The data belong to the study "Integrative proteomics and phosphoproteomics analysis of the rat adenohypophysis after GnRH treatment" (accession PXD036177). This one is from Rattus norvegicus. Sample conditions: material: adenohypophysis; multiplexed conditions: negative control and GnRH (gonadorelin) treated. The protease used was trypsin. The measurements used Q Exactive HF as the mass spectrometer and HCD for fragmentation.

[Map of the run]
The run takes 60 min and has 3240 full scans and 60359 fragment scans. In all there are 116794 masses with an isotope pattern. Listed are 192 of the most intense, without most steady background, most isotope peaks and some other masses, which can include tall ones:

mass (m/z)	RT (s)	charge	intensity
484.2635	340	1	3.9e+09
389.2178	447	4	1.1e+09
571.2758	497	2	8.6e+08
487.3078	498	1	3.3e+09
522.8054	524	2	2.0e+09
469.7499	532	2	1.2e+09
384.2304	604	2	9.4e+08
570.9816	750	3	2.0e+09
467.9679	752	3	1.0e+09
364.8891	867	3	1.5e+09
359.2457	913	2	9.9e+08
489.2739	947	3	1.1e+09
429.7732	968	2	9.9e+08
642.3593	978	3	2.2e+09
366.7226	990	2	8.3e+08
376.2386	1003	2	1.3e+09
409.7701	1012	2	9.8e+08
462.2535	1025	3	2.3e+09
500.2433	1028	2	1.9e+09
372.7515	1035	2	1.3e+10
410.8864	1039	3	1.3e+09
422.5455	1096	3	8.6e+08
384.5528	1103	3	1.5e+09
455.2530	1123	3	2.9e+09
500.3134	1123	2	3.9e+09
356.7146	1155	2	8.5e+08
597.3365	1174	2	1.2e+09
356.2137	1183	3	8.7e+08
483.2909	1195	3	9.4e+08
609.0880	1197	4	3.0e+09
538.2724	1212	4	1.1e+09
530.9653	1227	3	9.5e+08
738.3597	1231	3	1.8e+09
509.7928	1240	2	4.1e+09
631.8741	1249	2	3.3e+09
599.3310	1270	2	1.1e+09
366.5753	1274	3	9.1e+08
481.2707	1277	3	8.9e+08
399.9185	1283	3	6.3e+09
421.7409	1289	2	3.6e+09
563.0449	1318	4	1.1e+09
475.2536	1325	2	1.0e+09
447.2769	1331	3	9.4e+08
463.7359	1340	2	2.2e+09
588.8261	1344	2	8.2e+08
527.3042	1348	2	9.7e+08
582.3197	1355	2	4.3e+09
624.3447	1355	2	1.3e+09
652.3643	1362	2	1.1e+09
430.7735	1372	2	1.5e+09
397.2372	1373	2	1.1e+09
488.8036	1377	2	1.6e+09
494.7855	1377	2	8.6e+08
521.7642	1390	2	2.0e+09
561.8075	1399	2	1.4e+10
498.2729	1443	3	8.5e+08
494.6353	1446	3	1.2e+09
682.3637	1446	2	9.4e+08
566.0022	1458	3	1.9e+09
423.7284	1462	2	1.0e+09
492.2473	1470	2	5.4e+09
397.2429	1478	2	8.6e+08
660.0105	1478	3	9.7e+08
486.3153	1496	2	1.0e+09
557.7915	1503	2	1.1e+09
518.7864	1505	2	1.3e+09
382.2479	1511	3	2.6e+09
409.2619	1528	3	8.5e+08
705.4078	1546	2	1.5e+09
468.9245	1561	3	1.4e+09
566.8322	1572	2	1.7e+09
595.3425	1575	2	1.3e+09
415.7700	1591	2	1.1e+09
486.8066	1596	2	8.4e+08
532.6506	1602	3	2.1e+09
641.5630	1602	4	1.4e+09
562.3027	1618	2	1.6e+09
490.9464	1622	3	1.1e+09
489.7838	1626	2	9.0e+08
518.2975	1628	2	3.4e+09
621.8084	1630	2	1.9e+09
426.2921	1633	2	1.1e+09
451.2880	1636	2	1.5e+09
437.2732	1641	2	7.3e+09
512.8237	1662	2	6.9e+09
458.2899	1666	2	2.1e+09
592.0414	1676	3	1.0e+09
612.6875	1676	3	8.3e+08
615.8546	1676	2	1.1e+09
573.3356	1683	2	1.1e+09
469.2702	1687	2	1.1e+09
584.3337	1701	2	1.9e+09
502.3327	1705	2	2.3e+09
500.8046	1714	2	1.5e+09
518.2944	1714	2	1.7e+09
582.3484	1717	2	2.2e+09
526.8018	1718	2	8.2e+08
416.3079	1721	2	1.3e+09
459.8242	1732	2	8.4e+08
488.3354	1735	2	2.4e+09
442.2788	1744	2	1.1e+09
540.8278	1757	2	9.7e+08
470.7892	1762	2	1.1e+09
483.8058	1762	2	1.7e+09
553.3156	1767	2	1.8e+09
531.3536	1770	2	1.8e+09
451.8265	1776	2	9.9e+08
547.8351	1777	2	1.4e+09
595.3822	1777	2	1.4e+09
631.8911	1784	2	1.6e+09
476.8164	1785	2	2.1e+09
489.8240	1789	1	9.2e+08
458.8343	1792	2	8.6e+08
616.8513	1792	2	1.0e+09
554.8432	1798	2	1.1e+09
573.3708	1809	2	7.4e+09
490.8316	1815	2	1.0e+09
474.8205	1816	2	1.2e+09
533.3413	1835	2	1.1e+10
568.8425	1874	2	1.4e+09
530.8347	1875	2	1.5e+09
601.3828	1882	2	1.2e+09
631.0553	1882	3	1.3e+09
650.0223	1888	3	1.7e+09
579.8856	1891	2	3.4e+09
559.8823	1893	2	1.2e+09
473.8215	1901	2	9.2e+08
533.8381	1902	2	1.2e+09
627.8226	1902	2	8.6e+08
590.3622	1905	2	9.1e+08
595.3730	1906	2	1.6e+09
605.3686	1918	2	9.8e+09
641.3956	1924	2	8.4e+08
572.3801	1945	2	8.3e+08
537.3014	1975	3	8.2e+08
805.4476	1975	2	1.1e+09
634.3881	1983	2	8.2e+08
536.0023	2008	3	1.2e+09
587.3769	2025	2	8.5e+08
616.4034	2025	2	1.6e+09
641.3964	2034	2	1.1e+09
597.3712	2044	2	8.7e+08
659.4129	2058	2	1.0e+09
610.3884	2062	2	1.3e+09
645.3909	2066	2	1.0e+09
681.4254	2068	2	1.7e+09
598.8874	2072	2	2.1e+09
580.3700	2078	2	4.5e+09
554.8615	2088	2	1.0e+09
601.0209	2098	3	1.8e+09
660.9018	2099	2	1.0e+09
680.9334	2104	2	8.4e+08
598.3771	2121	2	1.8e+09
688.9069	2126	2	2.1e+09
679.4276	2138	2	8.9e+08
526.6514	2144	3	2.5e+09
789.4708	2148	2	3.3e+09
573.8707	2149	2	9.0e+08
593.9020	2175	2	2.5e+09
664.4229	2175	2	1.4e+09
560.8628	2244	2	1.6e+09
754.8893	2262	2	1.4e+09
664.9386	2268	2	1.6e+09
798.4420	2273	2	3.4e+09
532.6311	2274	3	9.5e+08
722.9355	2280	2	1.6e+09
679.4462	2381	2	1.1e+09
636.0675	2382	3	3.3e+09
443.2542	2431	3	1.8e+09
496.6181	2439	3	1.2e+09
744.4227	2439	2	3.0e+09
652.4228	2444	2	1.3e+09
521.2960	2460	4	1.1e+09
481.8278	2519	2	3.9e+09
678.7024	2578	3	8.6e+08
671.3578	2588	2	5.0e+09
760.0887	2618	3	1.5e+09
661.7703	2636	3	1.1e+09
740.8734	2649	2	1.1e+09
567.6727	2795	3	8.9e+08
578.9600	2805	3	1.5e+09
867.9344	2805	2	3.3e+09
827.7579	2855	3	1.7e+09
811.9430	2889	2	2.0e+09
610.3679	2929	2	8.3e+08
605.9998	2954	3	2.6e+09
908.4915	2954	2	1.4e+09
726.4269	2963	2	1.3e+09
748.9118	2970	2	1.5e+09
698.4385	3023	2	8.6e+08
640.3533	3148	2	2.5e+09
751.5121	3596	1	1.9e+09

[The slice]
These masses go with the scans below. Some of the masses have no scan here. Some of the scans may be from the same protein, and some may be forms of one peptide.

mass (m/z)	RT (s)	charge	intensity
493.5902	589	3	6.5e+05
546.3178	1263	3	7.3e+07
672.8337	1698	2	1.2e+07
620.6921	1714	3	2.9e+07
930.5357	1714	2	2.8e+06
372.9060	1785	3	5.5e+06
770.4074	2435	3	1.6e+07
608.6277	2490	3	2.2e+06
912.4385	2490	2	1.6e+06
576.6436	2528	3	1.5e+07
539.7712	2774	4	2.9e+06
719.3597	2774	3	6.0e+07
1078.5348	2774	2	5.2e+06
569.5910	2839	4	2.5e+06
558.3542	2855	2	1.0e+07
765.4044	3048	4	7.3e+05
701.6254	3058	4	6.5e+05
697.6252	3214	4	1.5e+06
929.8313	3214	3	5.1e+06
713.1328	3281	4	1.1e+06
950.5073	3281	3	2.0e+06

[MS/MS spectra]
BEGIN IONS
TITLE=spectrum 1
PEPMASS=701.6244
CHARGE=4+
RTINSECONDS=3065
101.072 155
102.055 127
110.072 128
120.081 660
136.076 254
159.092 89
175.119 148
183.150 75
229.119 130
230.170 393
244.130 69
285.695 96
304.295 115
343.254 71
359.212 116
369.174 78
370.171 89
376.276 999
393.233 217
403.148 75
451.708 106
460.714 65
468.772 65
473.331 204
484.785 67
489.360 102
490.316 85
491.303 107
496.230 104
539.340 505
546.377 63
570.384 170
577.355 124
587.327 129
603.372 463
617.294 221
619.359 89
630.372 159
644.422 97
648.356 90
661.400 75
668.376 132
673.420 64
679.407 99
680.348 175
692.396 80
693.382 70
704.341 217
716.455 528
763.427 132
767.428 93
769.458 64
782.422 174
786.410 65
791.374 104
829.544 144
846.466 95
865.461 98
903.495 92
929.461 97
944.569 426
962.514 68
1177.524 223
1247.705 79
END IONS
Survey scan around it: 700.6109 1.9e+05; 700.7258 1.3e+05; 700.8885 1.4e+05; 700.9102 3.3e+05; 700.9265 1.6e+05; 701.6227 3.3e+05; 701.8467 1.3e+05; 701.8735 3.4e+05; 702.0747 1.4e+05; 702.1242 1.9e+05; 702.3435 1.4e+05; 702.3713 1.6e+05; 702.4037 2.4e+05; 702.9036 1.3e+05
Peptide: [+229.1629]-YPLIIDPSGQATEFIM[+15.9949]NEYK[+229.1629] (confidence 99%)
Matched peaks: 101.072 [imm. Q] | 102.055 [imm. E] | 120.081 [imm. F] | 136.076 [imm. Y] | 229.119 [internal ID] | 230.170 [intact tag] | 370.171 [internal PSGQ] | 376.276 [y1] | 393.233 [b1] | 539.340 [y2] | 603.372 [b3] | 668.376 [y3] | 716.455 [b4] | 782.422 [y4] | 829.544 [b5] | 865.461 [y5-CH4SO] | 929.461 [y5] | 944.569 [b6]

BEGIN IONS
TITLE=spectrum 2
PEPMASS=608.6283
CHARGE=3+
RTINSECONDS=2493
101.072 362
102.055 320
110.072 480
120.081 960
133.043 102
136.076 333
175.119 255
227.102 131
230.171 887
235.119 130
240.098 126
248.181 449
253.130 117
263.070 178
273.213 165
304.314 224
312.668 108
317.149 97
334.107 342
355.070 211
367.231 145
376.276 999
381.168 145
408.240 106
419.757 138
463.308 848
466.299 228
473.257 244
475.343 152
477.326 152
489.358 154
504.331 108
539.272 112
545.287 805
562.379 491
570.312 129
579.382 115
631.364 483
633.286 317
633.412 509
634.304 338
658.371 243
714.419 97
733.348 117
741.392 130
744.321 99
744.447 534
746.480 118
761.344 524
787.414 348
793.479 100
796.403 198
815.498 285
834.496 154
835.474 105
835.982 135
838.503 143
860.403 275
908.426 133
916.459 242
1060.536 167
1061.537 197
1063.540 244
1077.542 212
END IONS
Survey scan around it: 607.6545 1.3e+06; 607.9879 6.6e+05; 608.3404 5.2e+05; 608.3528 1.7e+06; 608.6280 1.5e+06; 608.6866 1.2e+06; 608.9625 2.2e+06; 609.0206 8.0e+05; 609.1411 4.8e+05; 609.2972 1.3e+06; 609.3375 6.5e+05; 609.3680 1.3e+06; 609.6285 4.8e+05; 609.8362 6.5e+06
Peptide: [+229.1629]-NEC[+57.0215]QFEELPC[+57.0215]LR (confidence 99%)
Matched peaks: 101.072 [imm. Q] | 102.055 [imm. E] | 120.081 [imm. F] | 133.043 [imm. C(cam)] | 175.119 [y1] | 230.171 [intact tag] | 473.257 [b2] | 545.287 [y4] | 633.286 [b3] | 658.371 [y5] | 733.348 [a4] | 744.321 [b4-NH3] | 761.344 [b4] | 787.414 [y6] | 916.459 [y7]
Looks chimeric with: [+229.1629]-TNSVIAM[+15.9949]DLAVSK[+229.1629], 3+, precursor 608.35. Ions: 376.276 [y1] | 463.308 [y2] | 562.379 [y3] | 631.364 [b4] | 633.412 [y4] | 744.447 [b5] | 1077.542 [b8]

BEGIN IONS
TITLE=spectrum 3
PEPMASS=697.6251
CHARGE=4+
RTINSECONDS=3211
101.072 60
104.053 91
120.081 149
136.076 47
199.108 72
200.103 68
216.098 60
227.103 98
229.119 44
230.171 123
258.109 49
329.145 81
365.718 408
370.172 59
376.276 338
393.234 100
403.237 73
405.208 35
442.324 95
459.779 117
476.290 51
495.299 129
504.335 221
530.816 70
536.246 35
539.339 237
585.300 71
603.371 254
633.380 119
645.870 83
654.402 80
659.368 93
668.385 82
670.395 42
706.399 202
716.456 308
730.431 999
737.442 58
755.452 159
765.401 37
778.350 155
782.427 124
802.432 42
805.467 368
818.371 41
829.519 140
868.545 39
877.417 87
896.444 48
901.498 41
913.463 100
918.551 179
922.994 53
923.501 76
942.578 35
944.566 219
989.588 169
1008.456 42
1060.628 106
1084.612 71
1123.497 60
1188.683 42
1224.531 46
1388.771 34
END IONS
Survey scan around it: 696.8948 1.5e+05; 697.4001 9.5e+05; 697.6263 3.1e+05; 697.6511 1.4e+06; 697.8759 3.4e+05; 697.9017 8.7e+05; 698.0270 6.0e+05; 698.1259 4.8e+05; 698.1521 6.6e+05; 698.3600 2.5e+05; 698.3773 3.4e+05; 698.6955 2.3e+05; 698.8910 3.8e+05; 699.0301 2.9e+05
Relative to scan 1, the neutral mass is about 16.00 Da lighter. Recurring here: scan 1's b1, b3, b4, b6, y1, y2, y3 and y4. Shifted by that mass: that scan's y5 to 913.463.
Peptide: [+229.1629]-YPLIIDPSGQATEFIMNEYK[+229.1629] (confidence 90%)
Matched peaks: 101.072 [imm. Q] | 104.053 [imm. M] | 120.081 [imm. F] | 136.076 [imm. Y] | 230.171 [intact tag] | 370.172 [internal PSGQ] | 376.276 [y1] | 393.234 [b1] | 539.339 [y2] | 603.371 [b3] | 668.385 [y3] | 716.456 [b4] | 765.401 [y4-NH3] | 782.427 [y4] | 896.444 [y5-NH3] | 913.463 [y5] | 944.566 [b6]
Looks chimeric with: [+229.1629]-FLSEVLAAQEAQSQLLVPEQK[+229.1629], 4+, precursor 697.40. Ions: 504.335 [y2] | 633.380 [y3] | 706.399 [b4] | 730.431 [y4] | 805.467 [b5] | 918.551 [b6] | 942.578 [y6] | 989.588 [b7] | 1060.628 [b8] | 1188.683 [b9] | 1388.771 [b11]

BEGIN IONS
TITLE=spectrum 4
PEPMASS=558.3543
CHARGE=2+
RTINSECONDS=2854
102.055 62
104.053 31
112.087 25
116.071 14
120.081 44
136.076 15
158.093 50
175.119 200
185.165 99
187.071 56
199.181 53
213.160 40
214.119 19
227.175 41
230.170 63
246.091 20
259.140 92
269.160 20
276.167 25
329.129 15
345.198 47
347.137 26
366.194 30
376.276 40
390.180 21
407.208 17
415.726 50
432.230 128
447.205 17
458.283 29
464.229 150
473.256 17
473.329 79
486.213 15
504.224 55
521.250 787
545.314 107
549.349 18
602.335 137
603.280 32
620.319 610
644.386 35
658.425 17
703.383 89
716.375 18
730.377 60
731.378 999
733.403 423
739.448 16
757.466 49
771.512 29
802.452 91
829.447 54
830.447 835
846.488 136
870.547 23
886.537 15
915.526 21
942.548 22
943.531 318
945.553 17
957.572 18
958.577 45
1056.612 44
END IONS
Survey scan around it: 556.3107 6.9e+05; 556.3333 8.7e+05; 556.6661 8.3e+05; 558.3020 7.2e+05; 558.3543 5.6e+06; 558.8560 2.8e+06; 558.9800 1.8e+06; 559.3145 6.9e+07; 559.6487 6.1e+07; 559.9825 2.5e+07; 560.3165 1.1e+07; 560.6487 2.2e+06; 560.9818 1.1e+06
Peptide: [+229.1629]-DLVSLLAR (confidence 90%)
Matched peaks: 112.087 [imm. R-NH3] | 158.093 [y1-NH3] | 175.119 [y1] | 230.170 [intact tag] | 345.198 [b1] | 458.283 [b2] | 549.349 [precursor-H2O++] | 644.386 [b4] | 658.425 [y6] | 739.448 [b5-H2O] | 757.466 [b5] | 771.512 [y7] | 870.547 [b6]

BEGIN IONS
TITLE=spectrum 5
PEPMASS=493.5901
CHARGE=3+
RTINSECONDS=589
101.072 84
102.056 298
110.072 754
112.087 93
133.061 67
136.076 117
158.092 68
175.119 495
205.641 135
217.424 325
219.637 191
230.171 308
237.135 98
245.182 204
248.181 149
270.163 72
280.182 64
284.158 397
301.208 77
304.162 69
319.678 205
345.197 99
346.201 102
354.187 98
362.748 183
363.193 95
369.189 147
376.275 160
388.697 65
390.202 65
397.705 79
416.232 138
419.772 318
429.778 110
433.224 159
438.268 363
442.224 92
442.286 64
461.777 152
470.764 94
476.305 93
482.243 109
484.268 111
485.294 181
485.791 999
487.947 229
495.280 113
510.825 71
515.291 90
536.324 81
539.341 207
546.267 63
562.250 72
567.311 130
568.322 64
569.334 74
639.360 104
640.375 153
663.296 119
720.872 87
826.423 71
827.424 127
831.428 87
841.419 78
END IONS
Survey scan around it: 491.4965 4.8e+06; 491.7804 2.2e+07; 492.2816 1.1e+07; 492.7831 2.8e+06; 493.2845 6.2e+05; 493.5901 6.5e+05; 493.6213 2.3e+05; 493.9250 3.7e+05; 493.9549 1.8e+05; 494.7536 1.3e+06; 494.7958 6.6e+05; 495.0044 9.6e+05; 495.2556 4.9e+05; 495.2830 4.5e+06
Peptide: [+229.1629]-AHEASSAVQHVN (confidence 99%)
Matched peaks: 101.072 [imm. Q] | 102.056 [imm. E] | 110.072 [imm. H] | 133.061 [y1] | 219.637 [b2++] | 230.171 [intact tag] | 284.158 [b3++] | 301.208 [b1] | 319.678 [b4++] | 354.187 [b5-H2O++] | 363.193 [b5++] | 369.189 [y3] | 397.705 [b6-H2O++] | 433.224 [b7-H2O++] | 438.268 [b2] | 442.224 [b7++] | 567.311 [b3] | 841.419 [y8]

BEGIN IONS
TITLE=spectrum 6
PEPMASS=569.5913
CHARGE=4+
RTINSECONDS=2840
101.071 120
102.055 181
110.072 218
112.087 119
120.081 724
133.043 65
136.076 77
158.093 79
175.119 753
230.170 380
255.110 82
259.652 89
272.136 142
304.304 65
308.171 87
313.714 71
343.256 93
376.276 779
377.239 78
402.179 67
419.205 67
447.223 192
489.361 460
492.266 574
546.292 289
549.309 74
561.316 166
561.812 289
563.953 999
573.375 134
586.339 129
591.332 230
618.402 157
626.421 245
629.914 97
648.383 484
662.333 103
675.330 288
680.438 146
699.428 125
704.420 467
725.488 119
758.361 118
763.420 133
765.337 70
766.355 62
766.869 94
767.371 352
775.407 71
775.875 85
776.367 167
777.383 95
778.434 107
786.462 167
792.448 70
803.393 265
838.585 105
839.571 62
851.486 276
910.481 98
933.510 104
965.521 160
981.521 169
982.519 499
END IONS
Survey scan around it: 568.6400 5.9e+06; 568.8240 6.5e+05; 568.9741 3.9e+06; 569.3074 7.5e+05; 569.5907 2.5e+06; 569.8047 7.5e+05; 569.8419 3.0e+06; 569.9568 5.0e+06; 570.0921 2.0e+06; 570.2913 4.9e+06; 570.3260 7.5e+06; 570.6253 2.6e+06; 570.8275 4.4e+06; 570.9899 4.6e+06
Peptide: [+229.1629]-GC[+57.0215]VEQLTLGHLLVHLK[+229.1629] (confidence 99%)
Matched peaks: 101.071 [imm. Q] | 102.055 [imm. E] | 110.072 [imm. H] | 133.043 [imm. C(cam)] | 230.170 [intact tag] | 308.171 [internal LGH] | 313.714 [y3++] | 376.276 [y1] | 447.223 [b2] | 489.361 [y2] | 546.292 [b3] | 573.375 [y8++] | 626.421 [y3] | 629.914 [y9++] | 675.330 [b4] | 680.438 [y10++] | 725.488 [y4] | 803.393 [b5]

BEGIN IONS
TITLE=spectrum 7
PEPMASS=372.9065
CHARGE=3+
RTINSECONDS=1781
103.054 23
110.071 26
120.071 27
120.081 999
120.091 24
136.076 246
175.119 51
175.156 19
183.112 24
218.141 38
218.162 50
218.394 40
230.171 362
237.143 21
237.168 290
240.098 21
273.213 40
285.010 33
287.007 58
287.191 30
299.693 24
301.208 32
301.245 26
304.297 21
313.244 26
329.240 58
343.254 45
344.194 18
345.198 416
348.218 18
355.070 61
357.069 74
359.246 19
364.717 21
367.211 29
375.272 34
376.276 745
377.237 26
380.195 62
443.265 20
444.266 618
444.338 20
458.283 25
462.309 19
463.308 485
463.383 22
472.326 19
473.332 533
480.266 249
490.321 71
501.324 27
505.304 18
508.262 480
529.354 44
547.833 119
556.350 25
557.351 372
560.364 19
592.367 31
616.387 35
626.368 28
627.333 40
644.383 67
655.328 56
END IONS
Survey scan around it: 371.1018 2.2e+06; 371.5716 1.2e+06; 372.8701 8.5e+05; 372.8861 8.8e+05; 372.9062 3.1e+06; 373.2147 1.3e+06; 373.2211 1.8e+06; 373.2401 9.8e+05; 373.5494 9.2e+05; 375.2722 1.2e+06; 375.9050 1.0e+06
Peptide: [+229.1629]-DLVSLLAR as its M+1 isotope (confidence 50%); other (confidence 50%)
Matched peaks: 175.119 [y1] | 230.171 [intact tag] | 345.198 [b1] | 458.283 [b2] | 472.326 [y4] | 529.354 [a3] | 557.351 [b3] | 616.387 [a4] | 626.368 [b4-H2O] | 644.383 [b4]

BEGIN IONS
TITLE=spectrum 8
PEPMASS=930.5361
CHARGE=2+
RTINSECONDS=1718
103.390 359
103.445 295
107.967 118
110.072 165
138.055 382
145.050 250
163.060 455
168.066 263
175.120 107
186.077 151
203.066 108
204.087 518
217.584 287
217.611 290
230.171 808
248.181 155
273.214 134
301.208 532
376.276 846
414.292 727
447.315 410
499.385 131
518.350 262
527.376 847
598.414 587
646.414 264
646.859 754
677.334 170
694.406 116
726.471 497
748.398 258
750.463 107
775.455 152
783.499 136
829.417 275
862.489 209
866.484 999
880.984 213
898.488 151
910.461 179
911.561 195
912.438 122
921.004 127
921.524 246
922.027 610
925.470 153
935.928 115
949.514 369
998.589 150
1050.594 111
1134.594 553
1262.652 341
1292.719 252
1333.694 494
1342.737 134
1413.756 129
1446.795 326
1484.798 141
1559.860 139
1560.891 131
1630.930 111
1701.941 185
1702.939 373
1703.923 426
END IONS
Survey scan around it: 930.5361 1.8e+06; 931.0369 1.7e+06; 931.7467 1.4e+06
Peptide: [+229.1629]-ALLAQGQSSEQAAK[+229.1629] (confidence 99%)
Matched peaks: 230.171 [intact tag] | 273.214 [a1] | 301.208 [b1] | 376.276 [y1] | 414.292 [b2] | 447.315 [y2] | 499.385 [a3] | 518.350 [y3] | 527.376 [b3] | 598.414 [b4] | 646.414 [y4] | 726.471 [b5] | 775.455 [y5] | 783.499 [b6] | 862.489 [y6] | 911.561 [b7] | 921.524 [precursor-H2O++] | 922.027 [precursor-NH3++] | 949.514 [y7] | 998.589 [b8] | 1134.594 [y9] | 1262.652 [y10] | 1333.694 [y11] | 1342.737 [b11] | 1413.756 [b12] | 1446.795 [y12] | 1484.798 [b13] | 1559.860 [y13]

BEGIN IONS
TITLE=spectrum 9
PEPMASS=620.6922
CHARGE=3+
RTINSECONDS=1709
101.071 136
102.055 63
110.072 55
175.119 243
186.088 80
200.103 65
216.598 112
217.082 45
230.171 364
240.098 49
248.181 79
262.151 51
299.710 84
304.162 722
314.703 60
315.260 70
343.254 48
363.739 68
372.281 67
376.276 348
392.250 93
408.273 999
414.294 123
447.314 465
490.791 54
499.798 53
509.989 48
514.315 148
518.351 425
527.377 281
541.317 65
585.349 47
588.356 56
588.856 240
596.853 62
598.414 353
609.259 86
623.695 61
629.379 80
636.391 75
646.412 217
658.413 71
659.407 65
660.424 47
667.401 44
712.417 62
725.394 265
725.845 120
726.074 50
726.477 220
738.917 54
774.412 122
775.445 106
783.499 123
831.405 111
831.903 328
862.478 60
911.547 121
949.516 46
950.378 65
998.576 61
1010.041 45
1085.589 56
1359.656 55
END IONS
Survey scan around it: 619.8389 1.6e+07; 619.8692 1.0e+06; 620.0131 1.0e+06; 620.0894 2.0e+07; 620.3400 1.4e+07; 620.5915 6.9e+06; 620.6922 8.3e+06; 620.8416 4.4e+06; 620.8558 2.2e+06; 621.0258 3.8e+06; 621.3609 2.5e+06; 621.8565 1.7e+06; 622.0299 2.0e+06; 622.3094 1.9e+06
The same neutral mass as scan 8, in a different charge state and at about the same time. The peaks in common include that scan's b8, y1, y2, y3, y4, y5, y6 and y7.
Peptide: [+229.1629]-ALLAQGQSSEQAAK[+229.1629] (confidence 99%)
Matched peaks: 101.071 [imm. Q] | 102.055 [imm. E] | 230.171 [intact tag] | 376.276 [y1] | 414.294 [b2] | 447.314 [y2] | 518.351 [y3] | 527.377 [b3] | 598.414 [b4] | 629.379 [y4-NH3] | 646.412 [y4] | 726.477 [b5] | 775.445 [y5] | 783.499 [b6] | 862.478 [y6] | 911.547 [b7] | 949.516 [y7] | 998.576 [b8]

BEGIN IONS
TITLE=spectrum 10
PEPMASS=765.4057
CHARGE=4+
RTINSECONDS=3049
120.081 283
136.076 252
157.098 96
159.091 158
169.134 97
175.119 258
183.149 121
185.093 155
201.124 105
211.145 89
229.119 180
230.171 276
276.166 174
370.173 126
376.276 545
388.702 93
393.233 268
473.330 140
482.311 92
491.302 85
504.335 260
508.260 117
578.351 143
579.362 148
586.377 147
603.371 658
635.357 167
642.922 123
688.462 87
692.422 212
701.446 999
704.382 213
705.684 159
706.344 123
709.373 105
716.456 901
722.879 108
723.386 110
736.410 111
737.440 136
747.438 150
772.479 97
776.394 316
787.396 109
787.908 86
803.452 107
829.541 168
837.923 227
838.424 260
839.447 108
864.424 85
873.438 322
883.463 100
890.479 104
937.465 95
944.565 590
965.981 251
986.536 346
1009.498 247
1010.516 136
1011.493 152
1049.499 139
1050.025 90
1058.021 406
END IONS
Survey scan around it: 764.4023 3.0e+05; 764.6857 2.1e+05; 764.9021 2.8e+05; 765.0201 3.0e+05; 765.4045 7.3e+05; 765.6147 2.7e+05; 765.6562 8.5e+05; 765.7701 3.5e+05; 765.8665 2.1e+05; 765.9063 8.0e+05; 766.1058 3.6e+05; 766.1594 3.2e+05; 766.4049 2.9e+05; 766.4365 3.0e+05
Compared with scan 3, the neutral mass is about 271.12 Da heavier. Recurring here: scan 3's b1, b3, b4 and b6.
Peptide: [+229.1629]-YPLIIDPSGQATEFIMNEYK[+229.1629]DR (confidence 99%)
Matched peaks: 120.081 [imm. F] | 136.076 [imm. Y] | 157.098 [internal PS-CO] | 175.119 [y1] | 183.149 [internal PL-CO] | 185.093 [internal PS] | 201.124 [internal ID-CO] | 211.145 [internal PL] | 229.119 [internal ID] | 230.171 [intact tag] | 370.173 [internal PSGQ] | 393.233 [b1] | 603.371 [b3] | 688.462 [a4] | 705.684 [y16+++] | 716.456 [b4] | 722.879 [y9++] | 723.386 [y9++ 13C] | 787.396 [y10++] | 829.541 [b5] | 837.923 [y11++] | 838.424 [y11++ 13C] | 873.438 [y12++] | 937.465 [y13++] | 944.565 [b6] | 965.981 [y14++] | 1009.498 [y15++] | 1058.021 [y16++]

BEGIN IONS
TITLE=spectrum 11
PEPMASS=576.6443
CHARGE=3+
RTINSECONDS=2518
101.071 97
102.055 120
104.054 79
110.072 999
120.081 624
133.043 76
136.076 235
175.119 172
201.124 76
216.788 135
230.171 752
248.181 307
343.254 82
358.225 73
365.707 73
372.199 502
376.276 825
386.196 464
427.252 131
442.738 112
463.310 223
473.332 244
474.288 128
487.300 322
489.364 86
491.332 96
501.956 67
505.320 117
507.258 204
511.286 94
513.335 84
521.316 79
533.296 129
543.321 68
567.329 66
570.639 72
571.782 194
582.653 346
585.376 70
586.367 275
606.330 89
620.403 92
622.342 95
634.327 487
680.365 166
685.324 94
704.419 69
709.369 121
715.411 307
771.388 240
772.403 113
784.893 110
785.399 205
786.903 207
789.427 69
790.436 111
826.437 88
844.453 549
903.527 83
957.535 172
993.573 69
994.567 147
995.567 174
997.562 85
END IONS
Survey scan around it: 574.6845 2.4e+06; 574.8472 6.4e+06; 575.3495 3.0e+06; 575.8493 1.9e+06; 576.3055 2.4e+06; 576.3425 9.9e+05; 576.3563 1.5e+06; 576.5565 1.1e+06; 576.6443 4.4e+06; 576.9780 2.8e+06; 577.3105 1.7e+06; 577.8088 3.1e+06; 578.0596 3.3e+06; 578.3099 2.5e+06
Peptide: [+229.1629]-IMC[+57.0215]HLEEVGLAAR (confidence 99%)
Matched peaks: 102.055 [imm. E] | 104.054 [imm. M] | 110.072 [imm. H] | 133.043 [imm. C(cam)] | 175.119 [y1] | 230.171 [intact tag] | 343.254 [b1] | 386.196 [b4++] | 442.738 [b5++] | 487.300 [y5] | 507.258 [b6++] | 570.639 [precursor-H2O+++] | 571.782 [b7++] | 586.367 [y6] | 606.330 [a3] | 634.327 [b3] | 715.411 [y7] | 771.388 [b4] | 826.437 [y8-H2O] | 844.453 [y8] | 957.535 [y9]

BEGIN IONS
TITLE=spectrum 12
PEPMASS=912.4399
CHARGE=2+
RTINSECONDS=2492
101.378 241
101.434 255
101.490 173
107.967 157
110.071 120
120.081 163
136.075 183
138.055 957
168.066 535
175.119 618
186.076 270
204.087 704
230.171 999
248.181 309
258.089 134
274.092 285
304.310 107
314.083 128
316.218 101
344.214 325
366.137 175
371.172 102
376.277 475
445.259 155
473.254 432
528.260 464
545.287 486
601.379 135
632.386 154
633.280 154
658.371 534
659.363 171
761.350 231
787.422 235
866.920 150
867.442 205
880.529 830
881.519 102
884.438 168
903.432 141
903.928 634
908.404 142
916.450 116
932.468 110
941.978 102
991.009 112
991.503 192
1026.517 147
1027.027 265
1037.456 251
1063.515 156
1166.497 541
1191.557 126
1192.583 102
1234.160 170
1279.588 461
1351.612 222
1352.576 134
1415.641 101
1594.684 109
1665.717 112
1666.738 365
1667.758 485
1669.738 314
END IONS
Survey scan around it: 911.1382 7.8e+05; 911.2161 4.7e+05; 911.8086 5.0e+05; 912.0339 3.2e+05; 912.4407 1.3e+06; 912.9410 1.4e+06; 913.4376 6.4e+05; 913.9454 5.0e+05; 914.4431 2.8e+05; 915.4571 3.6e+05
Same neutral mass as scan 2, in a different charge state and at about the same time. Recurring here: scan 2's b2, b3, b4, y1, y4, y5, y6 and y7.
Peptide: [+229.1629]-NEC[+57.0215]QFEELPC[+57.0215]LR (confidence 99%)
Matched peaks: 120.081 [imm. F] | 175.119 [y1] | 230.171 [intact tag] | 316.218 [a1] | 344.214 [b1] | 371.172 [internal LPC[+57.0215]] | 445.259 [a2] | 473.254 [b2] | 528.260 [y4-NH3] | 545.287 [y4] | 633.280 [b3] | 658.371 [y5] | 761.350 [b4] | 787.422 [y6] | 903.432 [precursor-H2O++] | 903.928 [precursor-NH3++] | 908.404 [b5] | 916.450 [y7] | 1037.456 [b6] | 1063.515 [y8] | 1166.497 [b7] | 1279.588 [b8] | 1351.612 [y10]

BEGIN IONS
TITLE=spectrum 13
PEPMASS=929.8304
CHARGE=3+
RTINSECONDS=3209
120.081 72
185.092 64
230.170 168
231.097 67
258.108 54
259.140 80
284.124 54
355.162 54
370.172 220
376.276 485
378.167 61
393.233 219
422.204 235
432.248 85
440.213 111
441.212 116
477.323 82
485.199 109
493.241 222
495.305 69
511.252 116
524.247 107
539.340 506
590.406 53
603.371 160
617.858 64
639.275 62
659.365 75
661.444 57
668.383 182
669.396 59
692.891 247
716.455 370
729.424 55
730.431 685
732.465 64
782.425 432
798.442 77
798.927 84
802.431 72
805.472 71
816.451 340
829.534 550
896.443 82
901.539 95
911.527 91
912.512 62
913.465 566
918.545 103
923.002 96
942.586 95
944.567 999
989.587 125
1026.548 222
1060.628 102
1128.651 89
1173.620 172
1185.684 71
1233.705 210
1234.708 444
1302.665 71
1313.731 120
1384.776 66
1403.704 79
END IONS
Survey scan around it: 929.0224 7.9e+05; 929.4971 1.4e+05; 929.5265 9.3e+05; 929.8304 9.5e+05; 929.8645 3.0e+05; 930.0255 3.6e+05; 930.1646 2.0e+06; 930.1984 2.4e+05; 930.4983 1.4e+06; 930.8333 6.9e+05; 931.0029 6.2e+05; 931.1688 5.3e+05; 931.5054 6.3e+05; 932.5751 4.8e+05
The same neutral mass as scan 3, at another charge and at about the same time. Shared peaks include that scan's b3, b4, b6, y1, y2, y3, y4 and y5.
Peptide: [+229.1629]-YPLIIDPSGQATEFIMNEYK[+229.1629] (confidence 99%)
Matched peaks: 120.081 [imm. F] | 185.092 [internal PS] | 230.170 [intact tag] | 231.097 [internal TE] | 370.172 [internal PSGQ] | 376.276 [y1] | 378.167 [internal TEF] | 393.233 [b1] | 441.212 [internal PSGQA] | 539.340 [y2] | 603.371 [b3] | 668.383 [y3] | 716.455 [b4] | 782.425 [y4] | 829.534 [b5] | 896.443 [y5-NH3] | 913.465 [y5] | 944.567 [b6] | 1026.548 [y6] | 1128.651 [b8] | 1173.620 [y7] | 1185.684 [b9] | 1302.665 [y8] | 1313.731 [b10] | 1384.776 [b11] | 1403.704 [y9]
Looks chimeric with: [+229.1629]-FLSEVLAAQEAQSQLLVPEQK[+229.1629], 3+, precursor 929.53. Ions: 730.431 [y4] | 805.472 [b5] | 918.545 [b6] | 942.586 [y6] | 989.587 [b7] | 1060.628 [b8]

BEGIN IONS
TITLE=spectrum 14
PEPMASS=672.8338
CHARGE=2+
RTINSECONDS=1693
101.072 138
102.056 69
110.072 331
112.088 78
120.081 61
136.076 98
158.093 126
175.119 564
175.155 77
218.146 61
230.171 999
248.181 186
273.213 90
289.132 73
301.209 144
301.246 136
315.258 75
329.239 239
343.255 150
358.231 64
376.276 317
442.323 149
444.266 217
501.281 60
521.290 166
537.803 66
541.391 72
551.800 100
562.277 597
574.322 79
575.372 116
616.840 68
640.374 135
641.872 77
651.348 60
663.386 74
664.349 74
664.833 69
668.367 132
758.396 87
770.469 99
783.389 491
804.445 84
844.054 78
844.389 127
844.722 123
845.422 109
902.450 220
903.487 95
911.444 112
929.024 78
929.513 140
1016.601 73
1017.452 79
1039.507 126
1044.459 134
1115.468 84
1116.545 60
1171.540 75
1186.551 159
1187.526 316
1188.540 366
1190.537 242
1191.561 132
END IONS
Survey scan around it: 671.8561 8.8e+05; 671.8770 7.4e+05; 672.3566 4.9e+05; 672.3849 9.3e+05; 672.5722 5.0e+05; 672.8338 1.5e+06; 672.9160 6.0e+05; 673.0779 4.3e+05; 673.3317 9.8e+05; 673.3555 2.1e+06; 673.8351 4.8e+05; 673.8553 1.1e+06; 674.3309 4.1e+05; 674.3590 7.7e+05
Peptide: [+229.1629]-AGYFDQQMR (confidence 99%)
Matched peaks: 101.072 [imm. Q] | 112.088 [imm. R-NH3] | 120.081 [imm. F] | 136.076 [imm. Y] | 158.093 [y1-NH3] | 175.119 [y1] | 230.171 [intact tag] | 273.213 [a1] | 289.132 [y2-NH3] | 301.209 [b1] | 358.231 [b2] | 521.290 [b3] | 562.277 [y4] | 668.367 [b4] | 783.389 [b5] | 911.444 [b6] | 1039.507 [b7] | 1044.459 [y8]

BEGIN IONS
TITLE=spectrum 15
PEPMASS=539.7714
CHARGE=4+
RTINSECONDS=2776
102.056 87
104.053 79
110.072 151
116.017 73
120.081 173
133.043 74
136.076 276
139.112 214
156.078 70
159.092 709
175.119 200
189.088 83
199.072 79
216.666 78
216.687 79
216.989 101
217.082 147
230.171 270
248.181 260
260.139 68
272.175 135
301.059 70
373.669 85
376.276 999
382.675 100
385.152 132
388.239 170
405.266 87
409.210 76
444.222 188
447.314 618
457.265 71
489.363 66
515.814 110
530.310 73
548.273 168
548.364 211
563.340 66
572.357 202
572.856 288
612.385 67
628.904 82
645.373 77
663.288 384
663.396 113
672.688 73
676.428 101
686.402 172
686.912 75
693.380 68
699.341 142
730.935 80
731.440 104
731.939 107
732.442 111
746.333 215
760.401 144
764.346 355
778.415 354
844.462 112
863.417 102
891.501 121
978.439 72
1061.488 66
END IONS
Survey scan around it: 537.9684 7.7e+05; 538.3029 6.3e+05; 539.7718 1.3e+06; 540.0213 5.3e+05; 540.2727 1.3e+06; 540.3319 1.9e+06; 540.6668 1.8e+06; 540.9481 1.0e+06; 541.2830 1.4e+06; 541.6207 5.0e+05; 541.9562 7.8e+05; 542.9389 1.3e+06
Peptide: [+229.1629]-SAC[+57.0215]DTVDTWLDDTAK[+229.1629] (confidence 99%)
Matched peaks: 133.043 [imm. C(cam)] | 159.092 [imm. W] | 189.088 [internal DT-CO] | 199.072 [internal DT-H2O] | 217.082 [internal DT] | 230.171 [intact tag] | 376.276 [y1] | 388.239 [b2] | 447.314 [y2] | 548.273 [b3] | 548.364 [y3] | 645.373 [y4-H2O] | 663.288 [b4] | 663.396 [y4] | 746.333 [b5-H2O] | 760.401 [y5-H2O] | 764.346 [b5] | 778.415 [y5] | 863.417 [b6] | 891.501 [y6] | 978.439 [b7] | 1061.488 [b8-H2O]

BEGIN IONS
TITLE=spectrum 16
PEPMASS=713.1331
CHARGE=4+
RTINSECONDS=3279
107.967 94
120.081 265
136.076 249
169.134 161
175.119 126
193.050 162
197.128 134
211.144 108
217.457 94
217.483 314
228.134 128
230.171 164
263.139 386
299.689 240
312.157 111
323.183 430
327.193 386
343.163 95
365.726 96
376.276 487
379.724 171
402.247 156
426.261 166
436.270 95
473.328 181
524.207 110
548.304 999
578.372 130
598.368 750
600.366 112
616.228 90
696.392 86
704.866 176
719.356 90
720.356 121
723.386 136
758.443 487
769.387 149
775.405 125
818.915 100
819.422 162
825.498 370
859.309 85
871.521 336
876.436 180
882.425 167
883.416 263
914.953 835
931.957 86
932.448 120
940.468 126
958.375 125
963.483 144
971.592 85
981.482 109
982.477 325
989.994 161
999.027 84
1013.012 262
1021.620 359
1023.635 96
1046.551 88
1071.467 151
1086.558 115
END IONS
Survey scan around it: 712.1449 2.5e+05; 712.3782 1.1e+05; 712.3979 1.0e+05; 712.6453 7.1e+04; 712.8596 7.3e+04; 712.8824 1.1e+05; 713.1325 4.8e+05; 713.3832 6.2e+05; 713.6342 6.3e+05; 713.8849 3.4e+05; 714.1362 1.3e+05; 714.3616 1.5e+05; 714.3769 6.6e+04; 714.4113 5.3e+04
Peptide: [+229.1629]-FGNPLLVQDVESYDPVLNPVLNR with a sodium ion in place of a proton (+21.982 Da); the site is not settled (confidence 90%)
Matched peaks: 120.081 [imm. F] | 136.076 [imm. Y] | 169.134 [internal PV-CO] | 175.119 [y1] | 197.128 [internal PV] | 211.144 [internal PL] | 228.134 [internal VQ] | 230.171 [intact tag] | 299.689 [y5++] | 343.163 [internal VQD] | 402.247 [y3] | 548.304 [b3] | 598.368 [y5] | 704.866 [y12++] | 758.443 [b5] | 769.387 [y13++] | 818.915 [y14++] | 819.422 [y14++ 13C] | 825.498 [y7] | 871.521 [b6] | 876.436 [y15++] | 931.957 [y16-NH3++] | 940.468 [y16++] | 981.482 [y17-NH3++] | 989.994 [y17++] | 1021.620 [y9] | 1046.551 [y18++]

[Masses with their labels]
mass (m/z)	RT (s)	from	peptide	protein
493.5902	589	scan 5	[+229.1629]-AHEASSAVQHVN	Traf3
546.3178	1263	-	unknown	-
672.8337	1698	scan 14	[+229.1629]-AGYFDQQMR	Dync1h1
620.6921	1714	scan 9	[+229.1629]-ALLAQGQSSEQAAK[+229.1629]	Hdac6
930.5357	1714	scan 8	[+229.1629]-ALLAQGQSSEQAAK[+229.1629]	Hdac6
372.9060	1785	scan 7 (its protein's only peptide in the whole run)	[+229.1629]-DLVSLLAR as its M+1 isotope (uncertain)	Idua, if the peptide is right (rests on one peptide)
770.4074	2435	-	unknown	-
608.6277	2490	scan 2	[+229.1629]-NEC[+57.0215]QFEELPC[+57.0215]LR	Traf3
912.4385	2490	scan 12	[+229.1629]-NEC[+57.0215]QFEELPC[+57.0215]LR	Traf3
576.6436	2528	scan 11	[+229.1629]-IMC[+57.0215]HLEEVGLAAR	Hdac6
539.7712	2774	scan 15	[+229.1629]-SAC[+57.0215]DTVDTWLDDTAK[+229.1629]	Dync1h1
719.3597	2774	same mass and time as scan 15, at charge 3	[+229.1629]-SAC[+57.0215]DTVDTWLDDTAK[+229.1629]	Dync1h1
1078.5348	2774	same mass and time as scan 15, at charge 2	[+229.1629]-SAC[+57.0215]DTVDTWLDDTAK[+229.1629]	Dync1h1
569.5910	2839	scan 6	[+229.1629]-GC[+57.0215]VEQLTLGHLLVHLK[+229.1629]	Traf3
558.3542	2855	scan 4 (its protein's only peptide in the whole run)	[+229.1629]-DLVSLLAR	Idua (rests on one peptide)
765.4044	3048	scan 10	[+229.1629]-YPLIIDPSGQATEFIMNEYK[+229.1629]DR	Dync1h1
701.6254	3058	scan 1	[+229.1629]-YPLIIDPSGQATEFIM[+15.9949]NEYK[+229.1629]	Dync1h1
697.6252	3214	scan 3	[+229.1629]-YPLIIDPSGQATEFIMNEYK[+229.1629]	Dync1h1
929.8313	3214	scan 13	[+229.1629]-YPLIIDPSGQATEFIMNEYK[+229.1629]	Dync1h1
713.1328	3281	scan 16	[+229.1629]-FGNPLLVQDVESYDPVLNPVLNR plus a sodium ion in place of a proton (+21.982 Da), site not determined	Dync1h1
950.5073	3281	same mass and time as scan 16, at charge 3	[+229.1629]-FGNPLLVQDVESYDPVLNPVLNR plus a sodium ion in place of a proton (+21.982 Da), site not determined	Dync1h1

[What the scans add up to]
- Scans 1, 3, 10, 13, 14, 15 and 16: 5 peptides of Cytoplasmic dynein 1 heavy chain 1 (Dync1h1, P38650). These scans cover residues 3515-3523, 3584-3605, 3627-3649 and 4212-4226 of its 4644 residues.
- Scans 2, 5, 6 and 12: 3 peptides of TNF receptor-associated factor (Traf3, A0A0G2K7X2). These scans cover residues 165-192 and 292-303 of its 610 residues.
- Scans 8, 9 and 11: 2 peptides of Protein deacetylase HDAC6 (Hdac6, A0A8I6GM68). These scans cover residues 540-552 and 933-946 of its 1183 residues.